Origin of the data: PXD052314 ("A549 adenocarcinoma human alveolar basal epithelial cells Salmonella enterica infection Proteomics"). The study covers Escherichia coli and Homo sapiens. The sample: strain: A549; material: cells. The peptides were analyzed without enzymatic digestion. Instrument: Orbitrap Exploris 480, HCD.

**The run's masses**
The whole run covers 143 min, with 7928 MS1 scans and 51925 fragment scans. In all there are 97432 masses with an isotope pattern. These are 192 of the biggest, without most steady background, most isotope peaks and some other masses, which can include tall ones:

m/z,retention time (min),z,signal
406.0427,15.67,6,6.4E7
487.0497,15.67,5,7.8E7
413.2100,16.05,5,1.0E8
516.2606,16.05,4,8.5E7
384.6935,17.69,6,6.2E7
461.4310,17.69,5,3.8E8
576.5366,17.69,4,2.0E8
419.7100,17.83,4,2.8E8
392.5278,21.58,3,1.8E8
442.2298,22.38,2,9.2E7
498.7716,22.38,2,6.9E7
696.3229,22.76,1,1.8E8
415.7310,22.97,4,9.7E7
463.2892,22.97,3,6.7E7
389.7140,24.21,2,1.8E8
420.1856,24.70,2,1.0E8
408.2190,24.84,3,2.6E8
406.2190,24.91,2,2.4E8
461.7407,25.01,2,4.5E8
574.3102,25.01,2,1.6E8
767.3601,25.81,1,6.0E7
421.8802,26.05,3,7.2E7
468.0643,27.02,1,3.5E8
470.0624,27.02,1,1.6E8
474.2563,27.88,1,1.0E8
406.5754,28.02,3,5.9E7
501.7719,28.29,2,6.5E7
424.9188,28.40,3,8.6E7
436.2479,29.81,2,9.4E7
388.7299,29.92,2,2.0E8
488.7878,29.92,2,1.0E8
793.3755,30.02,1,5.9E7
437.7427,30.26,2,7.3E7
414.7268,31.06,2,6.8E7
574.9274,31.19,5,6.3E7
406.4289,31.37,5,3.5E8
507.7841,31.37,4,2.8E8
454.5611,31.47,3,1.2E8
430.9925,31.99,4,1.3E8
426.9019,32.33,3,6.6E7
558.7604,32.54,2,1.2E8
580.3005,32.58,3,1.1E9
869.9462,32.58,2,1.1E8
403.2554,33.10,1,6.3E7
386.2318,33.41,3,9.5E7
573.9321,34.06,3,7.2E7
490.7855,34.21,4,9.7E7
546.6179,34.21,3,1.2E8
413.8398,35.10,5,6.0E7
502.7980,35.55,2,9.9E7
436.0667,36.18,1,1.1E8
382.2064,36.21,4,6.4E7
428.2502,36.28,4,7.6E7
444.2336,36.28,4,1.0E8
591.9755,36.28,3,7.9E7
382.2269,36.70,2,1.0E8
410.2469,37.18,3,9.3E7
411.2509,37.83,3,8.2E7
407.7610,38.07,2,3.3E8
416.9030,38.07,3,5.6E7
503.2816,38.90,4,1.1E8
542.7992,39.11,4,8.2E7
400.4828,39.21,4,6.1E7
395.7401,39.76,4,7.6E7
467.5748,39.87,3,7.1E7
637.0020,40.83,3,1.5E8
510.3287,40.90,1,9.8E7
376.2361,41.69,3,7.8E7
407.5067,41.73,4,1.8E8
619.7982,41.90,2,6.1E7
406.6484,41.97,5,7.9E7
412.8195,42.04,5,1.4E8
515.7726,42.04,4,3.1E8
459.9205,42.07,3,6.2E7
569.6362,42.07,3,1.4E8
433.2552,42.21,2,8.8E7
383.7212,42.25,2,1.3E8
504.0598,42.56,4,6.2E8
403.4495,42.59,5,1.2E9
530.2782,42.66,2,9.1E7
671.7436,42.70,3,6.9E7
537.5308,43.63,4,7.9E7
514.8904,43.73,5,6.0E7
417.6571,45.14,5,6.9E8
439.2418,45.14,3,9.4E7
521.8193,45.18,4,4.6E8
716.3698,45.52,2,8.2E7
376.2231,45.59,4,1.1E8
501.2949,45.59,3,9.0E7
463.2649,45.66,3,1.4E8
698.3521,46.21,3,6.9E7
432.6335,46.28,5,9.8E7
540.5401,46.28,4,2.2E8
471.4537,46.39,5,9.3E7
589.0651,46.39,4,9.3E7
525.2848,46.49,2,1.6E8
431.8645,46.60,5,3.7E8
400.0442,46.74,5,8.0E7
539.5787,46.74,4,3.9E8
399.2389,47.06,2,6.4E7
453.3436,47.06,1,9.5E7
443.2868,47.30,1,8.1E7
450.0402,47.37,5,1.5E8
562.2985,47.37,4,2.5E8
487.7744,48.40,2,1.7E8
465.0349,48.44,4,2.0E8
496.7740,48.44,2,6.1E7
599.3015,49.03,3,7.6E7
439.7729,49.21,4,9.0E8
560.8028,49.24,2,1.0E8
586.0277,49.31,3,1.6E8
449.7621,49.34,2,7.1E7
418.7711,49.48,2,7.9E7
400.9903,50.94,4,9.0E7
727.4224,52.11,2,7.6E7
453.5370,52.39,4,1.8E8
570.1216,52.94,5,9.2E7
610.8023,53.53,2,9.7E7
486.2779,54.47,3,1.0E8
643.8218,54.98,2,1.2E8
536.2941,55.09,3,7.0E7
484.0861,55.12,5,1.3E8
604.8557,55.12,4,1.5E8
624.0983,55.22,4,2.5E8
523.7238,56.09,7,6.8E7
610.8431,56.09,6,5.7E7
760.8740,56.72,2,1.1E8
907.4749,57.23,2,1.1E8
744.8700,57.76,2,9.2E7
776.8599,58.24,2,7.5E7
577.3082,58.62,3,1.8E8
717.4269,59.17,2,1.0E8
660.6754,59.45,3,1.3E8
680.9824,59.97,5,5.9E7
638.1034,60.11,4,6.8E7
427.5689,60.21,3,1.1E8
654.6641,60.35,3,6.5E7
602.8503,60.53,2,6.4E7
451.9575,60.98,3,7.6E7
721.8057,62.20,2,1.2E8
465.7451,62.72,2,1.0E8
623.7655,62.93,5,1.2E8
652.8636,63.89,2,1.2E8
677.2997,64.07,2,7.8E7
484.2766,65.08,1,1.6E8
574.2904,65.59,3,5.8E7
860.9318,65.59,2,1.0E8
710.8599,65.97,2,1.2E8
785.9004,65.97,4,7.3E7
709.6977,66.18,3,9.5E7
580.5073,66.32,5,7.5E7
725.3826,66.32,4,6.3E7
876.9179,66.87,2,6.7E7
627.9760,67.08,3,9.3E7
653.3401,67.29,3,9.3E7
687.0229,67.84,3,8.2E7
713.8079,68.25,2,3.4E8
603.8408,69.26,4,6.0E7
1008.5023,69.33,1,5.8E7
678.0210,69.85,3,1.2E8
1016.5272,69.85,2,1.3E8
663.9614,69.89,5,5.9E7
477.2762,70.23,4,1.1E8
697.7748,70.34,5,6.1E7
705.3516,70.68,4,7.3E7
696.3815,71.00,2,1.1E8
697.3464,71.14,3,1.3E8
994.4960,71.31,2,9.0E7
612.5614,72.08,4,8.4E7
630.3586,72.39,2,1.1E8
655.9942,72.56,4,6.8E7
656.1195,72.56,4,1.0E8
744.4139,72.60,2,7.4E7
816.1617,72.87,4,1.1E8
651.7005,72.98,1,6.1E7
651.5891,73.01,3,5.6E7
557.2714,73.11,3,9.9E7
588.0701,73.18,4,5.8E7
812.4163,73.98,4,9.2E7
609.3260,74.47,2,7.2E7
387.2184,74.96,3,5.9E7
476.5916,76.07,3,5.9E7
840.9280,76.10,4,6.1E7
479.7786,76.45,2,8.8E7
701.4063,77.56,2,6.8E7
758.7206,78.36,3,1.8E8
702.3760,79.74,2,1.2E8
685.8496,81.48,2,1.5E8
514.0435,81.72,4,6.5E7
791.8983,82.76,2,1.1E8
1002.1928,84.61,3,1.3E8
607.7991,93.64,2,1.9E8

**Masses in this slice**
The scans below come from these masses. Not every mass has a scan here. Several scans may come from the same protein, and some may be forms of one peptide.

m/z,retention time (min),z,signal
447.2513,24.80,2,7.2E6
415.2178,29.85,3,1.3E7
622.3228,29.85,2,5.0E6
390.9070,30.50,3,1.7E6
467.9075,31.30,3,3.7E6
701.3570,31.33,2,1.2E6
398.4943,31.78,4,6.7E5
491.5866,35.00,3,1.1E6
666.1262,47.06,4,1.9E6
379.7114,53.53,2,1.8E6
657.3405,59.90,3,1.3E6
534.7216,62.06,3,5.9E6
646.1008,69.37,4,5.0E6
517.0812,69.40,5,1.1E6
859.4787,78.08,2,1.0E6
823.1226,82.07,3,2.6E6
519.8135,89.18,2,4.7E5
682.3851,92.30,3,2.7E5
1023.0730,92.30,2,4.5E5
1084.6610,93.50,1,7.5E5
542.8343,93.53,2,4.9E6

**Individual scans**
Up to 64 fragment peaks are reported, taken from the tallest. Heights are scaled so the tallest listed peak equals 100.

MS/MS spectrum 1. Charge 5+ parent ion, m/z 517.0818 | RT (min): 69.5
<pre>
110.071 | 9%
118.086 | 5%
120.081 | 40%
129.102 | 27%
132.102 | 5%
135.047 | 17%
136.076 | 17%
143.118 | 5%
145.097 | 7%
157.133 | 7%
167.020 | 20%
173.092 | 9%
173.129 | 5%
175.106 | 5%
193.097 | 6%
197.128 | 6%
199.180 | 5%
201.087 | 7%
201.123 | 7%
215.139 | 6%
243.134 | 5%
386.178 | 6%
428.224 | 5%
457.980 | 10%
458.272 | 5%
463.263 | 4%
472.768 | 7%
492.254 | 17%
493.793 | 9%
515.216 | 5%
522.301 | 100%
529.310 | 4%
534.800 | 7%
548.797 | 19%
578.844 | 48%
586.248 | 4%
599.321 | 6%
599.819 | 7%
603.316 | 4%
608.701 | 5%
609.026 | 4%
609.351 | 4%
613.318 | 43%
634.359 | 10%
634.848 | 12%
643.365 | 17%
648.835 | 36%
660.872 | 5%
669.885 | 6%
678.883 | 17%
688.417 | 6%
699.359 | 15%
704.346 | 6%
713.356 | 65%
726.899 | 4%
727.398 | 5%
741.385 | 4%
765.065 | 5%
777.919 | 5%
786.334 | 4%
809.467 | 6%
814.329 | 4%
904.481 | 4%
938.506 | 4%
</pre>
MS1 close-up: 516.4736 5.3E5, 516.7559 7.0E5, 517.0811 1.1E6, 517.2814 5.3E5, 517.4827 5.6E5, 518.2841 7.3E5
Identified fragments:
118.086: y(1)
173.092: int(EA-CO)
201.087: int(EA)
215.139: int(LE-CO)
243.134: int(LE)
386.178: b(3)
428.224: b(7)^2
458.272: y(8)^2
492.254: b(8)^2
493.793: y(9)^2
515.216: b(4)
522.301: y(10)^2
548.797: b(9)^2
578.844: y(11)^2
613.318: b(10)^2
634.359: y(12)-H2O^2
634.848: y(12)-NH3^2
643.365: y(12)^2
648.835: b(11)^2
678.883: y(13)^2
699.359: b(19)^3
704.346: b(12)-H2O^2
713.356: b(12)^2
Ranked matches:
#1 RNDEALRQLEAELGAERSGLRVV: 0.99

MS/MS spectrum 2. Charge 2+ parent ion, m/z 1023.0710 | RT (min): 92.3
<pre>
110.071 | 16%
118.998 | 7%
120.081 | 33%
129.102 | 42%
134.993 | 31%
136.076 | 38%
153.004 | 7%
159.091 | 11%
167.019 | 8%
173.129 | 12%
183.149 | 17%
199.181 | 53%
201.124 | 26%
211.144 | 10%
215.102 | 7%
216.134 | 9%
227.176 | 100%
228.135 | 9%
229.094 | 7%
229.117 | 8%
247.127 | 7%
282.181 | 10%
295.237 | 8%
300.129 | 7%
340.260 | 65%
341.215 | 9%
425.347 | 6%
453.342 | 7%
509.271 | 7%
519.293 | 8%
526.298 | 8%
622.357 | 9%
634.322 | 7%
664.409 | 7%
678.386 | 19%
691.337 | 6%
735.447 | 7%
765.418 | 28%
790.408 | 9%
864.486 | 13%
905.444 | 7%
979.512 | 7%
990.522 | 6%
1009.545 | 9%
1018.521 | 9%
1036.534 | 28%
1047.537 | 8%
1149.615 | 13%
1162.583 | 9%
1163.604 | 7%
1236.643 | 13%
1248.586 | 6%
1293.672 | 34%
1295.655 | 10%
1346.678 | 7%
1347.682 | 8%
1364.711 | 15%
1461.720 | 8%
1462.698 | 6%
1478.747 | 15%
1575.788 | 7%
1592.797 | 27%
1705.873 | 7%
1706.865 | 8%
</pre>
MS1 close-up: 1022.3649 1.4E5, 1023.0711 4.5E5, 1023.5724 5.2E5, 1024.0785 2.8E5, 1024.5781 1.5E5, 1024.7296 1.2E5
Identified fragments:
120.081: imm(F)
173.129: int(SL-CO)
199.181: a(2)
201.124: int(SL)
215.102: int(DV)
216.134: int(SK)
227.176: b(2)
228.135: int(IN)
229.094: int(NN)
229.117: y(2)-H2O
247.127: y(2)
300.129: int(NNA)
340.260: b(3)
425.347: a(4)
453.342: b(4)
664.409: b(6)-NH3
678.386: y(6)
735.447: b(7)-NH3
765.418: y(7)
864.486: y(8)
979.512: y(9)
1018.521: y(10)-H2O
1036.534: y(10)
1149.615: y(11)
1236.643: y(12)
1293.672: y(13)
1346.678: y(14)-H2O
1347.682: y(14)-NH3
1364.711: y(14)
1461.720: y(15)-NH3
1478.747: y(15)
1575.788: y(16)-NH3
1592.797: y(16)
1705.873: y(17)
1706.865: y(17) isotope
Ranked matches:
#1 LLLINNAGSLGDVSKGFVDL: 0.99

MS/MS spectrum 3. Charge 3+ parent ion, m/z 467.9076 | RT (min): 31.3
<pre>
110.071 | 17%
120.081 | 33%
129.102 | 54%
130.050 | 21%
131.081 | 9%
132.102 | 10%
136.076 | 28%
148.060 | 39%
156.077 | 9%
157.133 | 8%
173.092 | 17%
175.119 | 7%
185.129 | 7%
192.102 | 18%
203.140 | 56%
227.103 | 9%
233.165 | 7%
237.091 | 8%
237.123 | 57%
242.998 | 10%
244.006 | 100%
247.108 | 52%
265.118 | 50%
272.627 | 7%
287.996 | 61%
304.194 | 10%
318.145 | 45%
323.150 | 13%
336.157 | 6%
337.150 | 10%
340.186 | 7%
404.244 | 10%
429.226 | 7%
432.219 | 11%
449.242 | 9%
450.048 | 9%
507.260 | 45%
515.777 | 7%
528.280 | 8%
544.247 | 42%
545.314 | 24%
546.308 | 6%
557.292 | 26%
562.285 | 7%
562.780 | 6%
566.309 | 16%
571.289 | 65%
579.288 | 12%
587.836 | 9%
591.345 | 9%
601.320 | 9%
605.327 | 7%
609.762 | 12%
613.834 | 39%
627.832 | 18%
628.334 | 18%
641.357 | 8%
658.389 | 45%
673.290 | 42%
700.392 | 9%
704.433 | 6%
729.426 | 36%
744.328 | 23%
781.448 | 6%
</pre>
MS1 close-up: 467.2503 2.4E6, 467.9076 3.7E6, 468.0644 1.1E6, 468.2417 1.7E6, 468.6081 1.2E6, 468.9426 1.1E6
Identified fragments:
130.050: y(1)-H2O
131.081: a(2)
148.060: y(1)
272.627: b(5)^2
337.150: b(6)^2
507.260: b(9)^2
528.280: y(4)-NH3
544.247: b(5)
562.285: b(10)-H2O^2
562.780: b(10)-NH3^2
571.289: b(10)^2
627.832: b(11)^2
628.334: b(11)^2 isotope
641.357: y(5)-NH3
658.389: y(5)
673.290: b(6)
729.426: y(6)
744.328: b(7)
Ranked matches:
#1 SARNDEALRQLE: 0.99

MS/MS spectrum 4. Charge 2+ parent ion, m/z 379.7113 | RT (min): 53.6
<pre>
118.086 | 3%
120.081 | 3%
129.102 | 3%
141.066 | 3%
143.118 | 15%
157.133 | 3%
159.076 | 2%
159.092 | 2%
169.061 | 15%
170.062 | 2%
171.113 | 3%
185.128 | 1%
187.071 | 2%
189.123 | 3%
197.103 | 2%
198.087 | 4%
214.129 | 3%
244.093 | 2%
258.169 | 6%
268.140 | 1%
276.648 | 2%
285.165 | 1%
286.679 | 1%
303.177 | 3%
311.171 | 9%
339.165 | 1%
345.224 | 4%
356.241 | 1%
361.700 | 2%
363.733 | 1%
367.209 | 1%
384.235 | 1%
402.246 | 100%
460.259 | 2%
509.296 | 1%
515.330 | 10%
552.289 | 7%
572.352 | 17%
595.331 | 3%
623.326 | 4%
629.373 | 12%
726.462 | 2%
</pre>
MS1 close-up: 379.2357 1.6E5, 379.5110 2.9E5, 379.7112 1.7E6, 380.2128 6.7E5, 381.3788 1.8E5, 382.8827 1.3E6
Identified fragments:
118.086: y(1)
159.076: a(2)
169.061: b(2)-H2O
170.062: b(2)-H2O isotope
171.113: y(2)-H2O
187.071: b(2)
189.123: y(2)
214.129: int(GR)
244.093: b(3)
258.169: y(5)^2
276.648: b(6)-H2O^2
285.165: int(GRA)
286.679: y(6)^2
339.165: b(4)-H2O
345.224: y(3)
384.235: y(4)-H2O
402.246: y(4)
515.330: y(5)
552.289: b(6)-H2O
572.352: y(6)
623.326: b(7)-H2O
629.373: y(7)
Ranked matches:
#1 EGGLGRAV: 0.99

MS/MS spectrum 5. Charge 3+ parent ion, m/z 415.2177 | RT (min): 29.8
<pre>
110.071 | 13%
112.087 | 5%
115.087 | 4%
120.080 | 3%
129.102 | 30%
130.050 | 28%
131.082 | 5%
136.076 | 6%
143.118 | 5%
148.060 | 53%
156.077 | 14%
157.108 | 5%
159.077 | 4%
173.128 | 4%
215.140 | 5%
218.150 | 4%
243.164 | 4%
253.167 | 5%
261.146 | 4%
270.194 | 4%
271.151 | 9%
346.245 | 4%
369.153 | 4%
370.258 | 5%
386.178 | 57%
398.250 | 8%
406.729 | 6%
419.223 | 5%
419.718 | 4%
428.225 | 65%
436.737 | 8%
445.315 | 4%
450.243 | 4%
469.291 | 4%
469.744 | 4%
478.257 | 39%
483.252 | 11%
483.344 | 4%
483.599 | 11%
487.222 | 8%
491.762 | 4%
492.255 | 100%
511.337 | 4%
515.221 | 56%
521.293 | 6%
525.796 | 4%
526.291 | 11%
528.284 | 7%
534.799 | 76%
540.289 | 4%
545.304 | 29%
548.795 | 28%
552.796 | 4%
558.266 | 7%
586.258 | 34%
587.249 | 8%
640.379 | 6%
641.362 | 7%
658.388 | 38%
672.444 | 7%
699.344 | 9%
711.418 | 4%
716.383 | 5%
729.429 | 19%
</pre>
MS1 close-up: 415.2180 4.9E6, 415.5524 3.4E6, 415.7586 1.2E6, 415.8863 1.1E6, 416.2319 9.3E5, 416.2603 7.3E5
Relative to scan 3, the neutral mass is about 158.07 Da lighter. The peaks in common include scan 3's y(1), y(5) and y(6). Moved by the same mass, divided by the ion's charge: scan 3's b(5) to 386.178 (b(3) here), b(6) to 515.221 (b(4) here), b(7) to 586.258 (b(5) here), b(9)^2 to 428.225 (b(7)^2 here), b(10)^2 to 492.255 (b(8)^2 here).
Identified fragments:
112.087: imm(R-NH3)
130.050: y(1)-H2O
148.060: y(1)
261.146: y(2)
270.194: int(LR)
271.151: b(2)
369.153: b(3)-NH3
386.178: b(3)
398.250: int(LRQ)
419.223: b(7)-H2O^2
428.225: b(7)^2
469.291: int(ALRQ)
483.252: b(8)-H2O^2
487.222: a(4)
492.255: b(8)^2
511.337: int(LRQL)
515.221: b(4)
545.304: y(4)
548.795: b(9)^2
558.266: a(5)
586.258: b(5)
640.379: y(5)-H2O
641.362: y(5)-NH3
658.388: y(5)
699.344: b(6)
711.418: y(6)-H2O
729.429: y(6)
Ranked matches:
#1 RNDEALRQLE: 0.99

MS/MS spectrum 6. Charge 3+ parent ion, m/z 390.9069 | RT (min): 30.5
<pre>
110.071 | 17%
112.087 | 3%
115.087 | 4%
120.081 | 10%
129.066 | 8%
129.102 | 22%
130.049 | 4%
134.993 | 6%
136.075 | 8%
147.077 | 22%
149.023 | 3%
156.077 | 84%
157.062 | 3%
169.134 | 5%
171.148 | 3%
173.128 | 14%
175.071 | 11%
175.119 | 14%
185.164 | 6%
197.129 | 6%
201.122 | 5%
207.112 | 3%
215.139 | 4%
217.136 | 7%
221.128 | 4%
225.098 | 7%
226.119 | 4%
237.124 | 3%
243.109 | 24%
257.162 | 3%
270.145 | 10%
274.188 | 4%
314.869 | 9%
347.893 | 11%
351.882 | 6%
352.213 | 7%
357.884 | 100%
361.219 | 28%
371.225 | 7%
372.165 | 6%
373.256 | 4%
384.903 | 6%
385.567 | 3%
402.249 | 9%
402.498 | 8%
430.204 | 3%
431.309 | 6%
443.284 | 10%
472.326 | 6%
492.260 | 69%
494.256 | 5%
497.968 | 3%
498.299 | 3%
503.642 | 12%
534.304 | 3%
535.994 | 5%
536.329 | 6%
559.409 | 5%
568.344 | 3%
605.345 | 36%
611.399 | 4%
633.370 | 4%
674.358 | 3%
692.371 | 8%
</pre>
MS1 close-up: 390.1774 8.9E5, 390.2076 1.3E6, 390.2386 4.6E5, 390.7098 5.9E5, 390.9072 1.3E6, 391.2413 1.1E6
Identified fragments:
112.087: imm(R-NH3)
257.162: y(2)-NH3
274.188: y(2)
347.893: y(9)^3
373.256: y(3)
384.903: p-H2O^3
430.204: b(4)
443.284: y(8)^2
472.326: y(4)
611.399: y(5)-NH3
Ranked matches:
#1 ERSGLRVVRV: 0.90

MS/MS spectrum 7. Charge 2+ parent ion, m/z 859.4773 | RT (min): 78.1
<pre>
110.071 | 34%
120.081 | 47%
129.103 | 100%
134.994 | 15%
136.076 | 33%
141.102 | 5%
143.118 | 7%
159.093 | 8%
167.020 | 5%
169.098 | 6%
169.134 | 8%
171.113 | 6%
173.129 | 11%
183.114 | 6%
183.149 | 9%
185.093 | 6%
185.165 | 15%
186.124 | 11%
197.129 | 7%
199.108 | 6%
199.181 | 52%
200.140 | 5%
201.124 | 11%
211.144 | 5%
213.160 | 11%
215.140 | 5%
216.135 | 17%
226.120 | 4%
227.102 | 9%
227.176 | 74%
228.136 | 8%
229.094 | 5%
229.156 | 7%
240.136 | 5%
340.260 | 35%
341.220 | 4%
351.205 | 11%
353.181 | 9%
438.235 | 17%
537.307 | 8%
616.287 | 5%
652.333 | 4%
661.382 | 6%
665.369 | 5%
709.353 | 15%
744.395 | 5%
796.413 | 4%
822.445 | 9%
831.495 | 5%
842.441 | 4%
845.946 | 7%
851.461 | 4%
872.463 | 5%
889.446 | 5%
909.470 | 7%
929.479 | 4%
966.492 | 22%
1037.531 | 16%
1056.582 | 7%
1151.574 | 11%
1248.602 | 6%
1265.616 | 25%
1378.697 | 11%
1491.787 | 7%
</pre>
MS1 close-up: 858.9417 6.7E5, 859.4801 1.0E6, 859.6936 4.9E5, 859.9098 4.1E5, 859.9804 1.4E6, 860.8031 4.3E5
Against scan 2, the neutral mass is about 327.19 Da lighter. The peaks in common include scan 2's b(2) and b(3). Moved by the same mass: scan 2's y(6) to 351.205 (y(3) here), y(7) to 438.235 (y(4) here), y(8) to 537.307 (y(5) here), y(9) to 652.333 (y(6) here), y(10) to 709.353 (y(7) here).
Identified fragments:
120.081: imm(F)
143.118: int(LG-CO)
171.113: int(LG)
173.129: int(SL-CO)
183.114: int(SL-H2O)
186.124: int(KG)
199.181: a(2)
200.140: int(IN-CO)
201.124: int(SL)
216.135: int(SK)
227.176: b(2)
228.136: int(IN)
229.094: int(NN)
340.260: b(3)
341.220: int(LIN)
351.205: y(3)
438.235: y(4)
537.307: y(5)
652.333: y(6)
709.353: y(7)
822.445: y(8)
909.470: y(9)
966.492: y(10)
1037.531: y(11)
1151.574: y(12)
1248.602: y(13)-NH3
1265.616: y(13)
1378.697: y(14)
1491.787: y(15)
Ranked matches:
#1 LLLINNAGSLGDVSKGF: 0.99

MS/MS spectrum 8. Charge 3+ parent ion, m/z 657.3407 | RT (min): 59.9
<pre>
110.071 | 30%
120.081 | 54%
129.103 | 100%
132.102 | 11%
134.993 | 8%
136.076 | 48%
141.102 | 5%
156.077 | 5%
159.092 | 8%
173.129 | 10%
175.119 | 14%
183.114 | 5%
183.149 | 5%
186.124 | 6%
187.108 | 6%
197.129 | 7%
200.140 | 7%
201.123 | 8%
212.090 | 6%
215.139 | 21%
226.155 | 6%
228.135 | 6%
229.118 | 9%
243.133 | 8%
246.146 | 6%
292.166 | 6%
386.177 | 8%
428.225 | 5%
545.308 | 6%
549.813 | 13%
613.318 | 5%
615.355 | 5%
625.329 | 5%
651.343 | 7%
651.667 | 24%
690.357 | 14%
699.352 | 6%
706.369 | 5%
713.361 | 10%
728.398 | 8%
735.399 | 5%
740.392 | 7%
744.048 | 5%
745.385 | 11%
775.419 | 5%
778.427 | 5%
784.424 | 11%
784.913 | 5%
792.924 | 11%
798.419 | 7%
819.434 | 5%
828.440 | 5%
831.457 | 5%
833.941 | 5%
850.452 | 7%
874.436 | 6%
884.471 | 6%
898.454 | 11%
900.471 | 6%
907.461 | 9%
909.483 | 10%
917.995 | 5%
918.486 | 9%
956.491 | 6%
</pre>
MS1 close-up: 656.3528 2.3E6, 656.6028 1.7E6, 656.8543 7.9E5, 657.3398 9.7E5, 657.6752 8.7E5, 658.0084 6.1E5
Compared with scan 1, this peptide measures about 611.37 Da lighter. Recurring here: that scan's b(3), b(7)^2, b(10)^2 and b(12)^2.
Identified fragments:
175.119: y(1)
386.177: b(3)
428.225: b(7)^2
545.308: y(5)
613.318: b(10)^2
651.343: p-H2O^3
651.667: p-NH3^3
699.352: b(6)
713.361: b(12)^2
728.398: y(13)^2
745.385: y(7)
792.924: y(14)^2
798.419: b(14)^2
833.941: b(15)^2
874.436: y(8)
898.454: b(16)^2
907.461: y(16)^2
Ranked matches:
#1 RNDEALRQLEAELGAER: 0.99

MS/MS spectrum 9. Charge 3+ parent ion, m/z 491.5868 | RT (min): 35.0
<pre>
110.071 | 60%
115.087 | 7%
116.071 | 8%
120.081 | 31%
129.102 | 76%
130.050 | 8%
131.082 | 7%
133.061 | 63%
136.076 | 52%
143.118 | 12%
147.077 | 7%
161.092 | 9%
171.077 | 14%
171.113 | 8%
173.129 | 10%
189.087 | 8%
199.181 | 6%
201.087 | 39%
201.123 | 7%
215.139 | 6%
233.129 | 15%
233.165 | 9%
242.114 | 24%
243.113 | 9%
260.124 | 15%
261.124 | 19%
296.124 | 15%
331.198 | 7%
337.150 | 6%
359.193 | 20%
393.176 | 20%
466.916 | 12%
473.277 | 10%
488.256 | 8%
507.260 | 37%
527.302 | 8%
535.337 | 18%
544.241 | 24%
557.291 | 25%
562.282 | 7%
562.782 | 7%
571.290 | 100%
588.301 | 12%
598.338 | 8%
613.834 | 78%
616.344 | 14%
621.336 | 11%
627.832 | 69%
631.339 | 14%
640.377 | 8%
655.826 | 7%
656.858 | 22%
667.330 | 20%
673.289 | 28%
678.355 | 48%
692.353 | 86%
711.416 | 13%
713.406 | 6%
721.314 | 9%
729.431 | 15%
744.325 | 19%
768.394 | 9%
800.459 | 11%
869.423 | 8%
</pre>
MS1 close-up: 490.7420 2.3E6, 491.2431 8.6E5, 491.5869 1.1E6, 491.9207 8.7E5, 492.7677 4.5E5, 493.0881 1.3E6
Relative to scan 3, the neutral mass is about 71.04 Da heavier. Shared peaks include scan 3's b(5), b(6), b(6)^2, b(7), b(9)^2, b(10)^2 and b(11)^2. Shifted by that mass: that scan's y(5) to 729.431 (y(6) here), y(6) to 800.459 (y(7) here).
Identified fragments:
131.082: a(2)
201.087: y(2)-H2O
337.150: b(6)^2
507.260: b(9)^2
544.241: b(5)
562.282: b(10)-H2O^2
562.782: b(10)-NH3^2
571.290: b(10)^2
598.338: y(5)-H2O
616.344: y(5)
627.832: b(11)^2
673.289: b(6)
692.353: b(12)^2
711.416: y(6)-H2O
729.431: y(6)
744.325: b(7)
800.459: y(7)
Ranked matches:
#1 SARNDEALRQLEA: 0.99

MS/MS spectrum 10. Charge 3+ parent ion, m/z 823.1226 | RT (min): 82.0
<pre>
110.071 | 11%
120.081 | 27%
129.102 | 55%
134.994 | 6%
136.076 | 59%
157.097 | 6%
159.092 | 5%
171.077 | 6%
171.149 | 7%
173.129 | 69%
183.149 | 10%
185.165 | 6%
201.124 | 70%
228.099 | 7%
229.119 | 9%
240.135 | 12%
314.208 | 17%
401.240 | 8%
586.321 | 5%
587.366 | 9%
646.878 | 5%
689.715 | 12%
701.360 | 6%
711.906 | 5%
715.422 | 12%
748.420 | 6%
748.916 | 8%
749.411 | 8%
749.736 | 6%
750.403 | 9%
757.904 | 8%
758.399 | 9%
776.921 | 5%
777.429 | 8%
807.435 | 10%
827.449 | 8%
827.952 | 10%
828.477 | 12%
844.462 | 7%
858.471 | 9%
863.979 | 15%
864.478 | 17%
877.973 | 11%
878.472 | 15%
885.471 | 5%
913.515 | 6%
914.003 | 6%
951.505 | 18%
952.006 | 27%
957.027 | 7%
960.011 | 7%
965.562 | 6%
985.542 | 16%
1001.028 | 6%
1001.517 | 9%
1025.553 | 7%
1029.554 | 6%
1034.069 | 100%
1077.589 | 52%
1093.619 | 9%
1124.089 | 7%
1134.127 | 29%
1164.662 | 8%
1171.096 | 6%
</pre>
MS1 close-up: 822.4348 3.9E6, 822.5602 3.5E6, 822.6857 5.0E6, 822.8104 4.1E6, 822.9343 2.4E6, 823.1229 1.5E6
Identified fragments:
173.129: a(2)
201.124: b(2)
314.208: b(3)
401.240: b(4)
701.360: y(12)^2
757.904: y(13)^2
758.399: y(13)^2 isotope
807.435: y(14)^2
858.471: y(7)
863.979: y(15)^2
864.478: y(15)^2 isotope
913.515: y(16)^2
957.027: y(17)^2
985.542: y(18)^2
1025.553: y(19)-NH3^2
1034.069: y(19)^2
1077.589: y(20)^2
1134.127: y(21)^2
Ranked matches:
#1 SLLSPGSVLVLSARNDEALRQLE: 0.99

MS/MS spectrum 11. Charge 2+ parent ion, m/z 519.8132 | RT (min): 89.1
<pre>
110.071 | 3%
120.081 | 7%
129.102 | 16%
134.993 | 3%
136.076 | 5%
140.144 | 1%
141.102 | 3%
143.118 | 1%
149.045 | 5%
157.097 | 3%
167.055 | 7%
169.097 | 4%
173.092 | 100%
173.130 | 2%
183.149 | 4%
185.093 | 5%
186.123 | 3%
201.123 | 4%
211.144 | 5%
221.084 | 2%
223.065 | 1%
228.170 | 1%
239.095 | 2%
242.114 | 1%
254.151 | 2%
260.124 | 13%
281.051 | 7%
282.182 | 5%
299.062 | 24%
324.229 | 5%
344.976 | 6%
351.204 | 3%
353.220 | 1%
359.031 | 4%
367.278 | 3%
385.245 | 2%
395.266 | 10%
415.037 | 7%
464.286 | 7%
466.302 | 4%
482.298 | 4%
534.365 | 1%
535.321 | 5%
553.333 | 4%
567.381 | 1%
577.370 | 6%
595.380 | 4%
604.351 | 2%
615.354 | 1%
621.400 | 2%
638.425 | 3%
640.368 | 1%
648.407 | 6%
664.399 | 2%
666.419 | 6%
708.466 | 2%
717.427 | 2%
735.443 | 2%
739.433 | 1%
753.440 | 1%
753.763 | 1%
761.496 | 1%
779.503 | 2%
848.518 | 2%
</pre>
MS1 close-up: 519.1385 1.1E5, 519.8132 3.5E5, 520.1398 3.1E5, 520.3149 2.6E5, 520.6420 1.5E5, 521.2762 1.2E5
Identified fragments:
141.102: a(2)
157.097: int(SP-CO)
169.097: b(2)
173.092: y(2)
173.130: int(SL-CO)
183.149: int(PL-CO)
185.093: int(SP)
201.123: int(SL)
211.144: int(PL)
242.114: y(3)-H2O
260.124: y(3)
282.182: b(3)
324.229: int(PLL)
385.245: int(LLAS)
395.266: b(4)
466.302: b(5)
482.298: int(PLLAS)
535.321: b(6)-H2O
553.333: b(6)
595.380: int(PLLASL)
638.425: a(7)
648.407: b(7)-H2O
666.419: b(7)
739.433: y(8)-H2O
761.496: b(8)-H2O
779.503: b(8)
848.518: b(9)-H2O
Ranked matches:
#1 APLLASLLSPG: 0.99

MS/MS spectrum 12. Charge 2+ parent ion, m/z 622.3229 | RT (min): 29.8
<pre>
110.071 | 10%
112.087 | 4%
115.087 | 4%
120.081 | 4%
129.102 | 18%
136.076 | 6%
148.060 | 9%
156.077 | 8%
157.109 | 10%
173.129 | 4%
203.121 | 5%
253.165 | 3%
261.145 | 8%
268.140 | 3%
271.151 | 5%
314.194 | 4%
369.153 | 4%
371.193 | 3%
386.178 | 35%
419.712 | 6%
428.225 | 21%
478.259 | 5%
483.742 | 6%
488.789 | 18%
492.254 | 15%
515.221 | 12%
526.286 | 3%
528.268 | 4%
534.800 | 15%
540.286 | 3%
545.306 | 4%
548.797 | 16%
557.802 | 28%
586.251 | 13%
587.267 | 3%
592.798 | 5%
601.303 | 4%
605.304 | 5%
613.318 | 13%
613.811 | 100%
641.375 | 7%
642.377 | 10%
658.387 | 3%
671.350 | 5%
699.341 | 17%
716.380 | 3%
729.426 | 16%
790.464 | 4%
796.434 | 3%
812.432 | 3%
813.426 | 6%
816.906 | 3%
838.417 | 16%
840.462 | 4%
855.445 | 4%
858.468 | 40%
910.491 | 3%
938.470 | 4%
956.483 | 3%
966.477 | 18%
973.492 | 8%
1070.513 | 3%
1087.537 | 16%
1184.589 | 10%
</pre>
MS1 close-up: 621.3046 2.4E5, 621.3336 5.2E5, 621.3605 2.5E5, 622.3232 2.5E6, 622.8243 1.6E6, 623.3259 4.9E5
Same neutral mass as scan 5, in a different charge state and at about the same time. Shared peaks include that scan's b(7)^2, b(8)^2, b(9)^2, y(1), y(2), y(4), y(5) and y(6).
Identified fragments:
112.087: imm(R-NH3)
148.060: y(1)
261.145: y(2)
271.151: b(2)
369.153: b(3)-NH3
371.193: y(3)-H2O
386.178: b(3)
419.712: b(7)-NH3^2
428.225: b(7)^2
483.742: b(8)-NH3^2
492.254: b(8)^2
515.221: b(4)
540.286: b(9)-NH3^2
545.306: y(4)
548.797: b(9)^2
613.318: p-H2O^2
613.811: p-NH3^2
658.387: y(5)
671.350: a(6)
699.341: b(6)
729.426: y(6)
838.417: b(7)-NH3
840.462: y(7)-H2O
855.445: b(7)
858.468: y(7)
966.477: b(8)-NH3
973.492: y(8)
1070.513: y(9)-NH3
1087.537: y(9)
Ranked matches:
#1 RNDEALRQLE: 0.99

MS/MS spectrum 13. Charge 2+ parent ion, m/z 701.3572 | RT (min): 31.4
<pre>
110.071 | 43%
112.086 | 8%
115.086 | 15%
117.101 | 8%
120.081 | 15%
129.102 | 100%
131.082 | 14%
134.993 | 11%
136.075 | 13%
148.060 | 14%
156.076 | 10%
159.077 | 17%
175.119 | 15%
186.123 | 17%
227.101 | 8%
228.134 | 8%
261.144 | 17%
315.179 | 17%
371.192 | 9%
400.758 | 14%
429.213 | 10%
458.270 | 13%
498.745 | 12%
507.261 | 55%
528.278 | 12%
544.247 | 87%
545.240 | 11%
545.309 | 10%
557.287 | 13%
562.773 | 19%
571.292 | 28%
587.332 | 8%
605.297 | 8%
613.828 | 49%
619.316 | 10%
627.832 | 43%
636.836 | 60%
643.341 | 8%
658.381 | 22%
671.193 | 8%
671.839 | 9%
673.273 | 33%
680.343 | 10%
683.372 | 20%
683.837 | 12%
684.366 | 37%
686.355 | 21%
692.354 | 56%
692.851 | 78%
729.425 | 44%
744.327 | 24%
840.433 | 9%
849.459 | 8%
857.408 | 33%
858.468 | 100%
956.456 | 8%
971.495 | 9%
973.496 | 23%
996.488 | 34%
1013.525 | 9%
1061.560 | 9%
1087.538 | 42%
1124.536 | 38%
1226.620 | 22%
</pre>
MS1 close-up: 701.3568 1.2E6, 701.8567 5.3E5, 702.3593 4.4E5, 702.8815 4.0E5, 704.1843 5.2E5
The same neutral mass as scan 3, in a different charge state and at about the same time. The peaks in common include that scan's b(5), b(7), b(9)^2, b(10)^2, b(11)^2, y(1) and y(6).
Identified fragments:
112.086: imm(R-NH3)
131.082: a(2)
148.060: y(1)
159.077: b(2)
261.144: y(2)
315.179: b(3)
371.192: y(3)-H2O
498.745: b(9)-NH3^2
507.261: b(9)^2
528.278: y(4)-NH3
544.247: b(5)
545.309: y(4)
562.773: b(10)-NH3^2
571.292: b(10)^2
619.316: b(11)-NH3^2
627.832: b(11)^2
692.354: p-H2O^2
692.851: p-NH3^2
729.425: y(6)
744.327: b(7)
857.408: b(8)
858.468: y(7)
973.496: y(8)
996.488: b(9)-NH3
1087.538: y(9)
1124.536: b(10)-NH3
1226.620: y(10)-NH3
Ranked matches:
#1 SARNDEALRQLE: 0.99

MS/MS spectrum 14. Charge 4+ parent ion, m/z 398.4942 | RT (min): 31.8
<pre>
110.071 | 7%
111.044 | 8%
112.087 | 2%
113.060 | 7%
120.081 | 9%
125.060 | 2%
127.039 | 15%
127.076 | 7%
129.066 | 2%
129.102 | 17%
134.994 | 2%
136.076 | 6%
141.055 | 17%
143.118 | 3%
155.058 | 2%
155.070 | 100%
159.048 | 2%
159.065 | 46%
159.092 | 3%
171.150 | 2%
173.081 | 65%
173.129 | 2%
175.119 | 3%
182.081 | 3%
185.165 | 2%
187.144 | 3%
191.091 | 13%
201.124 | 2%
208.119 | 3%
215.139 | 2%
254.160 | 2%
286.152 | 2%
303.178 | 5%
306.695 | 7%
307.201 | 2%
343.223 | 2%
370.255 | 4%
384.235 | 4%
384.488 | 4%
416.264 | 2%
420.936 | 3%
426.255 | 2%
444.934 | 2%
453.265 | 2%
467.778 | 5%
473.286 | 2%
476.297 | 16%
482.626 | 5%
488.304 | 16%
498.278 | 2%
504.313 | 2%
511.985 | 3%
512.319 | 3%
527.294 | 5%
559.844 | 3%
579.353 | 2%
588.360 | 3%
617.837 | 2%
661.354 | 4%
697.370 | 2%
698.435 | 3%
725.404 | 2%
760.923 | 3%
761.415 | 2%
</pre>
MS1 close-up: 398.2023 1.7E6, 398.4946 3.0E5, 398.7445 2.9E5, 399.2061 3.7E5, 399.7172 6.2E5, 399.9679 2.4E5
Identified fragments:
112.087: imm(R-NH3)
129.066: b(2)
175.119: y(1)
286.152: y(2)-NH3
303.178: y(2)
416.264: y(3)
467.778: y(8)-NH3^2
473.286: y(4)
476.297: y(8)^2
488.304: y(12)^3
511.985: y(13)^3
512.319: y(13)^3 isotope
527.294: b(5)
559.844: b(10)^2
579.353: b(11)-H2O^2
588.360: b(11)^2
698.435: y(6)
Ranked matches:
#1 GALRELPRPKGLQR: 0.90

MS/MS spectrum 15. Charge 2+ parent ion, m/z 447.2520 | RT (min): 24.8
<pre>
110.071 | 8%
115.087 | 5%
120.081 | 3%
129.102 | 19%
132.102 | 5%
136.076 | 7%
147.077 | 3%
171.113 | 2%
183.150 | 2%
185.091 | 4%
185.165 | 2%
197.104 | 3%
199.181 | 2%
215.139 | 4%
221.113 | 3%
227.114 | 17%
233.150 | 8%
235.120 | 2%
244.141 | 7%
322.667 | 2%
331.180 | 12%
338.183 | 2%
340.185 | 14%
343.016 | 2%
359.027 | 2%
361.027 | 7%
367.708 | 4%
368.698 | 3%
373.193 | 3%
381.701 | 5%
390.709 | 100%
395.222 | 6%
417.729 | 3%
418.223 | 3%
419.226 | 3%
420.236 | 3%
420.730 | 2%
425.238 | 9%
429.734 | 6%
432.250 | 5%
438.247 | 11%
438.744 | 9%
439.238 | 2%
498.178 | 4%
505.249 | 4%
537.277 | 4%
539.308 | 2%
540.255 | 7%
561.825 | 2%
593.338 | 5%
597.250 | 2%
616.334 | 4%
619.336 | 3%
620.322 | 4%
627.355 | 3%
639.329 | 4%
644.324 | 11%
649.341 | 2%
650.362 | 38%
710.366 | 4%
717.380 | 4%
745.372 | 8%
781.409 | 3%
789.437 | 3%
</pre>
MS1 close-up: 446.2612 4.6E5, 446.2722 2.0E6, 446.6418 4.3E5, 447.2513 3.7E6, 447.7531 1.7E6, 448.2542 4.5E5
Identified fragments:
120.081: imm(F)
132.102: y(1)
215.139: y(2)-H2O
227.114: b(2)-NH3
233.150: y(2)
244.141: b(2)
322.667: b(6)-NH3^2
331.180: b(6)^2
373.193: b(7)-NH3^2
381.701: b(7)^2
395.222: y(7)-NH3^2
438.247: p-H2O^2
438.744: p-NH3^2
505.249: b(5)
593.338: y(5)
644.324: b(6)-NH3
650.362: y(6)
745.372: b(7)-NH3
789.437: y(7)-NH3
Ranked matches:
#1 SRGFGRTL: 0.99

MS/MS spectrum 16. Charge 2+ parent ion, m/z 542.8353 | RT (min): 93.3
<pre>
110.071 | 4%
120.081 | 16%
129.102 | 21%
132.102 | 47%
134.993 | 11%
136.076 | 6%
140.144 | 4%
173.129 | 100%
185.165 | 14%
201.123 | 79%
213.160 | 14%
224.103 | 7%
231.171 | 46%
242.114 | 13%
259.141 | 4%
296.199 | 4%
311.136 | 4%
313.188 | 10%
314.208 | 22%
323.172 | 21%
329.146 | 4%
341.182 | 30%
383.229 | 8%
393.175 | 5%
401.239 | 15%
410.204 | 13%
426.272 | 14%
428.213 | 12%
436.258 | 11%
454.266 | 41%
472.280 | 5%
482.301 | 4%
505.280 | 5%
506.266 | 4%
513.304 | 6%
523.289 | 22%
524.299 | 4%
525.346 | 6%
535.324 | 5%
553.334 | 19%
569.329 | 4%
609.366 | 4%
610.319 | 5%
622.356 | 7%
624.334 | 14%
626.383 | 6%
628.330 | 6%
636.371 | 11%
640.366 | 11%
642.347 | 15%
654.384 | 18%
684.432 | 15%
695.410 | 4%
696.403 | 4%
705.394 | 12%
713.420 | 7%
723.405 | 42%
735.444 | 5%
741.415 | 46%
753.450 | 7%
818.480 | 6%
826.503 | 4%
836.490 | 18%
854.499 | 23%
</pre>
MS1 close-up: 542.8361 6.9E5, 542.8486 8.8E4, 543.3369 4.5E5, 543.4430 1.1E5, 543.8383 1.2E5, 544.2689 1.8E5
Compared with scan 10, this peptide measures about 1382.69 Da lighter. Recurring here: scan 10's b(2), b(3) and b(4).
Identified fragments:
132.102: y(1)
173.129: a(2)
201.123: b(2)
213.160: y(2)-H2O
224.103: int(SPG-H2O)
231.171: y(2)
242.114: int(SPG)
296.199: b(3)-H2O
314.208: b(3)
329.146: int(SPGS)
341.182: int(PGSV)
383.229: b(4)-H2O
401.239: b(4)
454.266: int(PGSVL)
553.334: int(PGSVLV)
624.334: b(7)-H2O
642.347: b(7)
684.432: y(7)
713.420: a(8)
723.405: b(8)-H2O
741.415: b(8)
753.450: y(8)-H2O
826.503: a(9)
836.490: b(9)-H2O
854.499: b(9)
Ranked matches:
#1 SLLSPGSVLVL: 0.99

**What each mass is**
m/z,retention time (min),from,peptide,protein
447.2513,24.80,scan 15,SRGFGRTL,SPR
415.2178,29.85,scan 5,RNDEALRQLE,SPR
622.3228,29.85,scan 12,RNDEALRQLE,SPR
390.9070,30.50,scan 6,ERSGLRVVRV,SPR
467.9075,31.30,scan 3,SARNDEALRQLE,SPR
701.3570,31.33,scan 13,SARNDEALRQLE,SPR
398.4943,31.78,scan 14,GALRELPRPKGLQR,SPR
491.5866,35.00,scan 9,SARNDEALRQLEA,SPR
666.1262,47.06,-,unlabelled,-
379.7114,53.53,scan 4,EGGLGRAV,SPR
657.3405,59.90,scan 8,RNDEALRQLEAELGAER,SPR
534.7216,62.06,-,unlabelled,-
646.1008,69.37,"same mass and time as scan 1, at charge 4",RNDEALRQLEAELGAERSGLRVV,SPR
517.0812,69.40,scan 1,RNDEALRQLEAELGAERSGLRVV,SPR
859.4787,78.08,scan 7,LLLINNAGSLGDVSKGF,SPR
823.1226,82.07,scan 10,SLLSPGSVLVLSARNDEALRQLE,SPR
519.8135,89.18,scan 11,APLLASLLSPG,SPR
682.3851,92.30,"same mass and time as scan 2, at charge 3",LLLINNAGSLGDVSKGFVDL,SPR
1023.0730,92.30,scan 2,LLLINNAGSLGDVSKGFVDL,SPR
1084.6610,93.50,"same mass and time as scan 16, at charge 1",SLLSPGSVLVL,SPR
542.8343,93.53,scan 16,SLLSPGSVLVL,SPR

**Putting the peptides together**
- Scans 1, 2, 3, 4, 5, 6, 7, 8, 9, 10, 11, 12, 13, 14, 15 and 16: 14 peptides of Sepiapterin reductase (SPR, P35270). These scans cover residues 2-9, 16-66 and 81-114 of its 261 residues.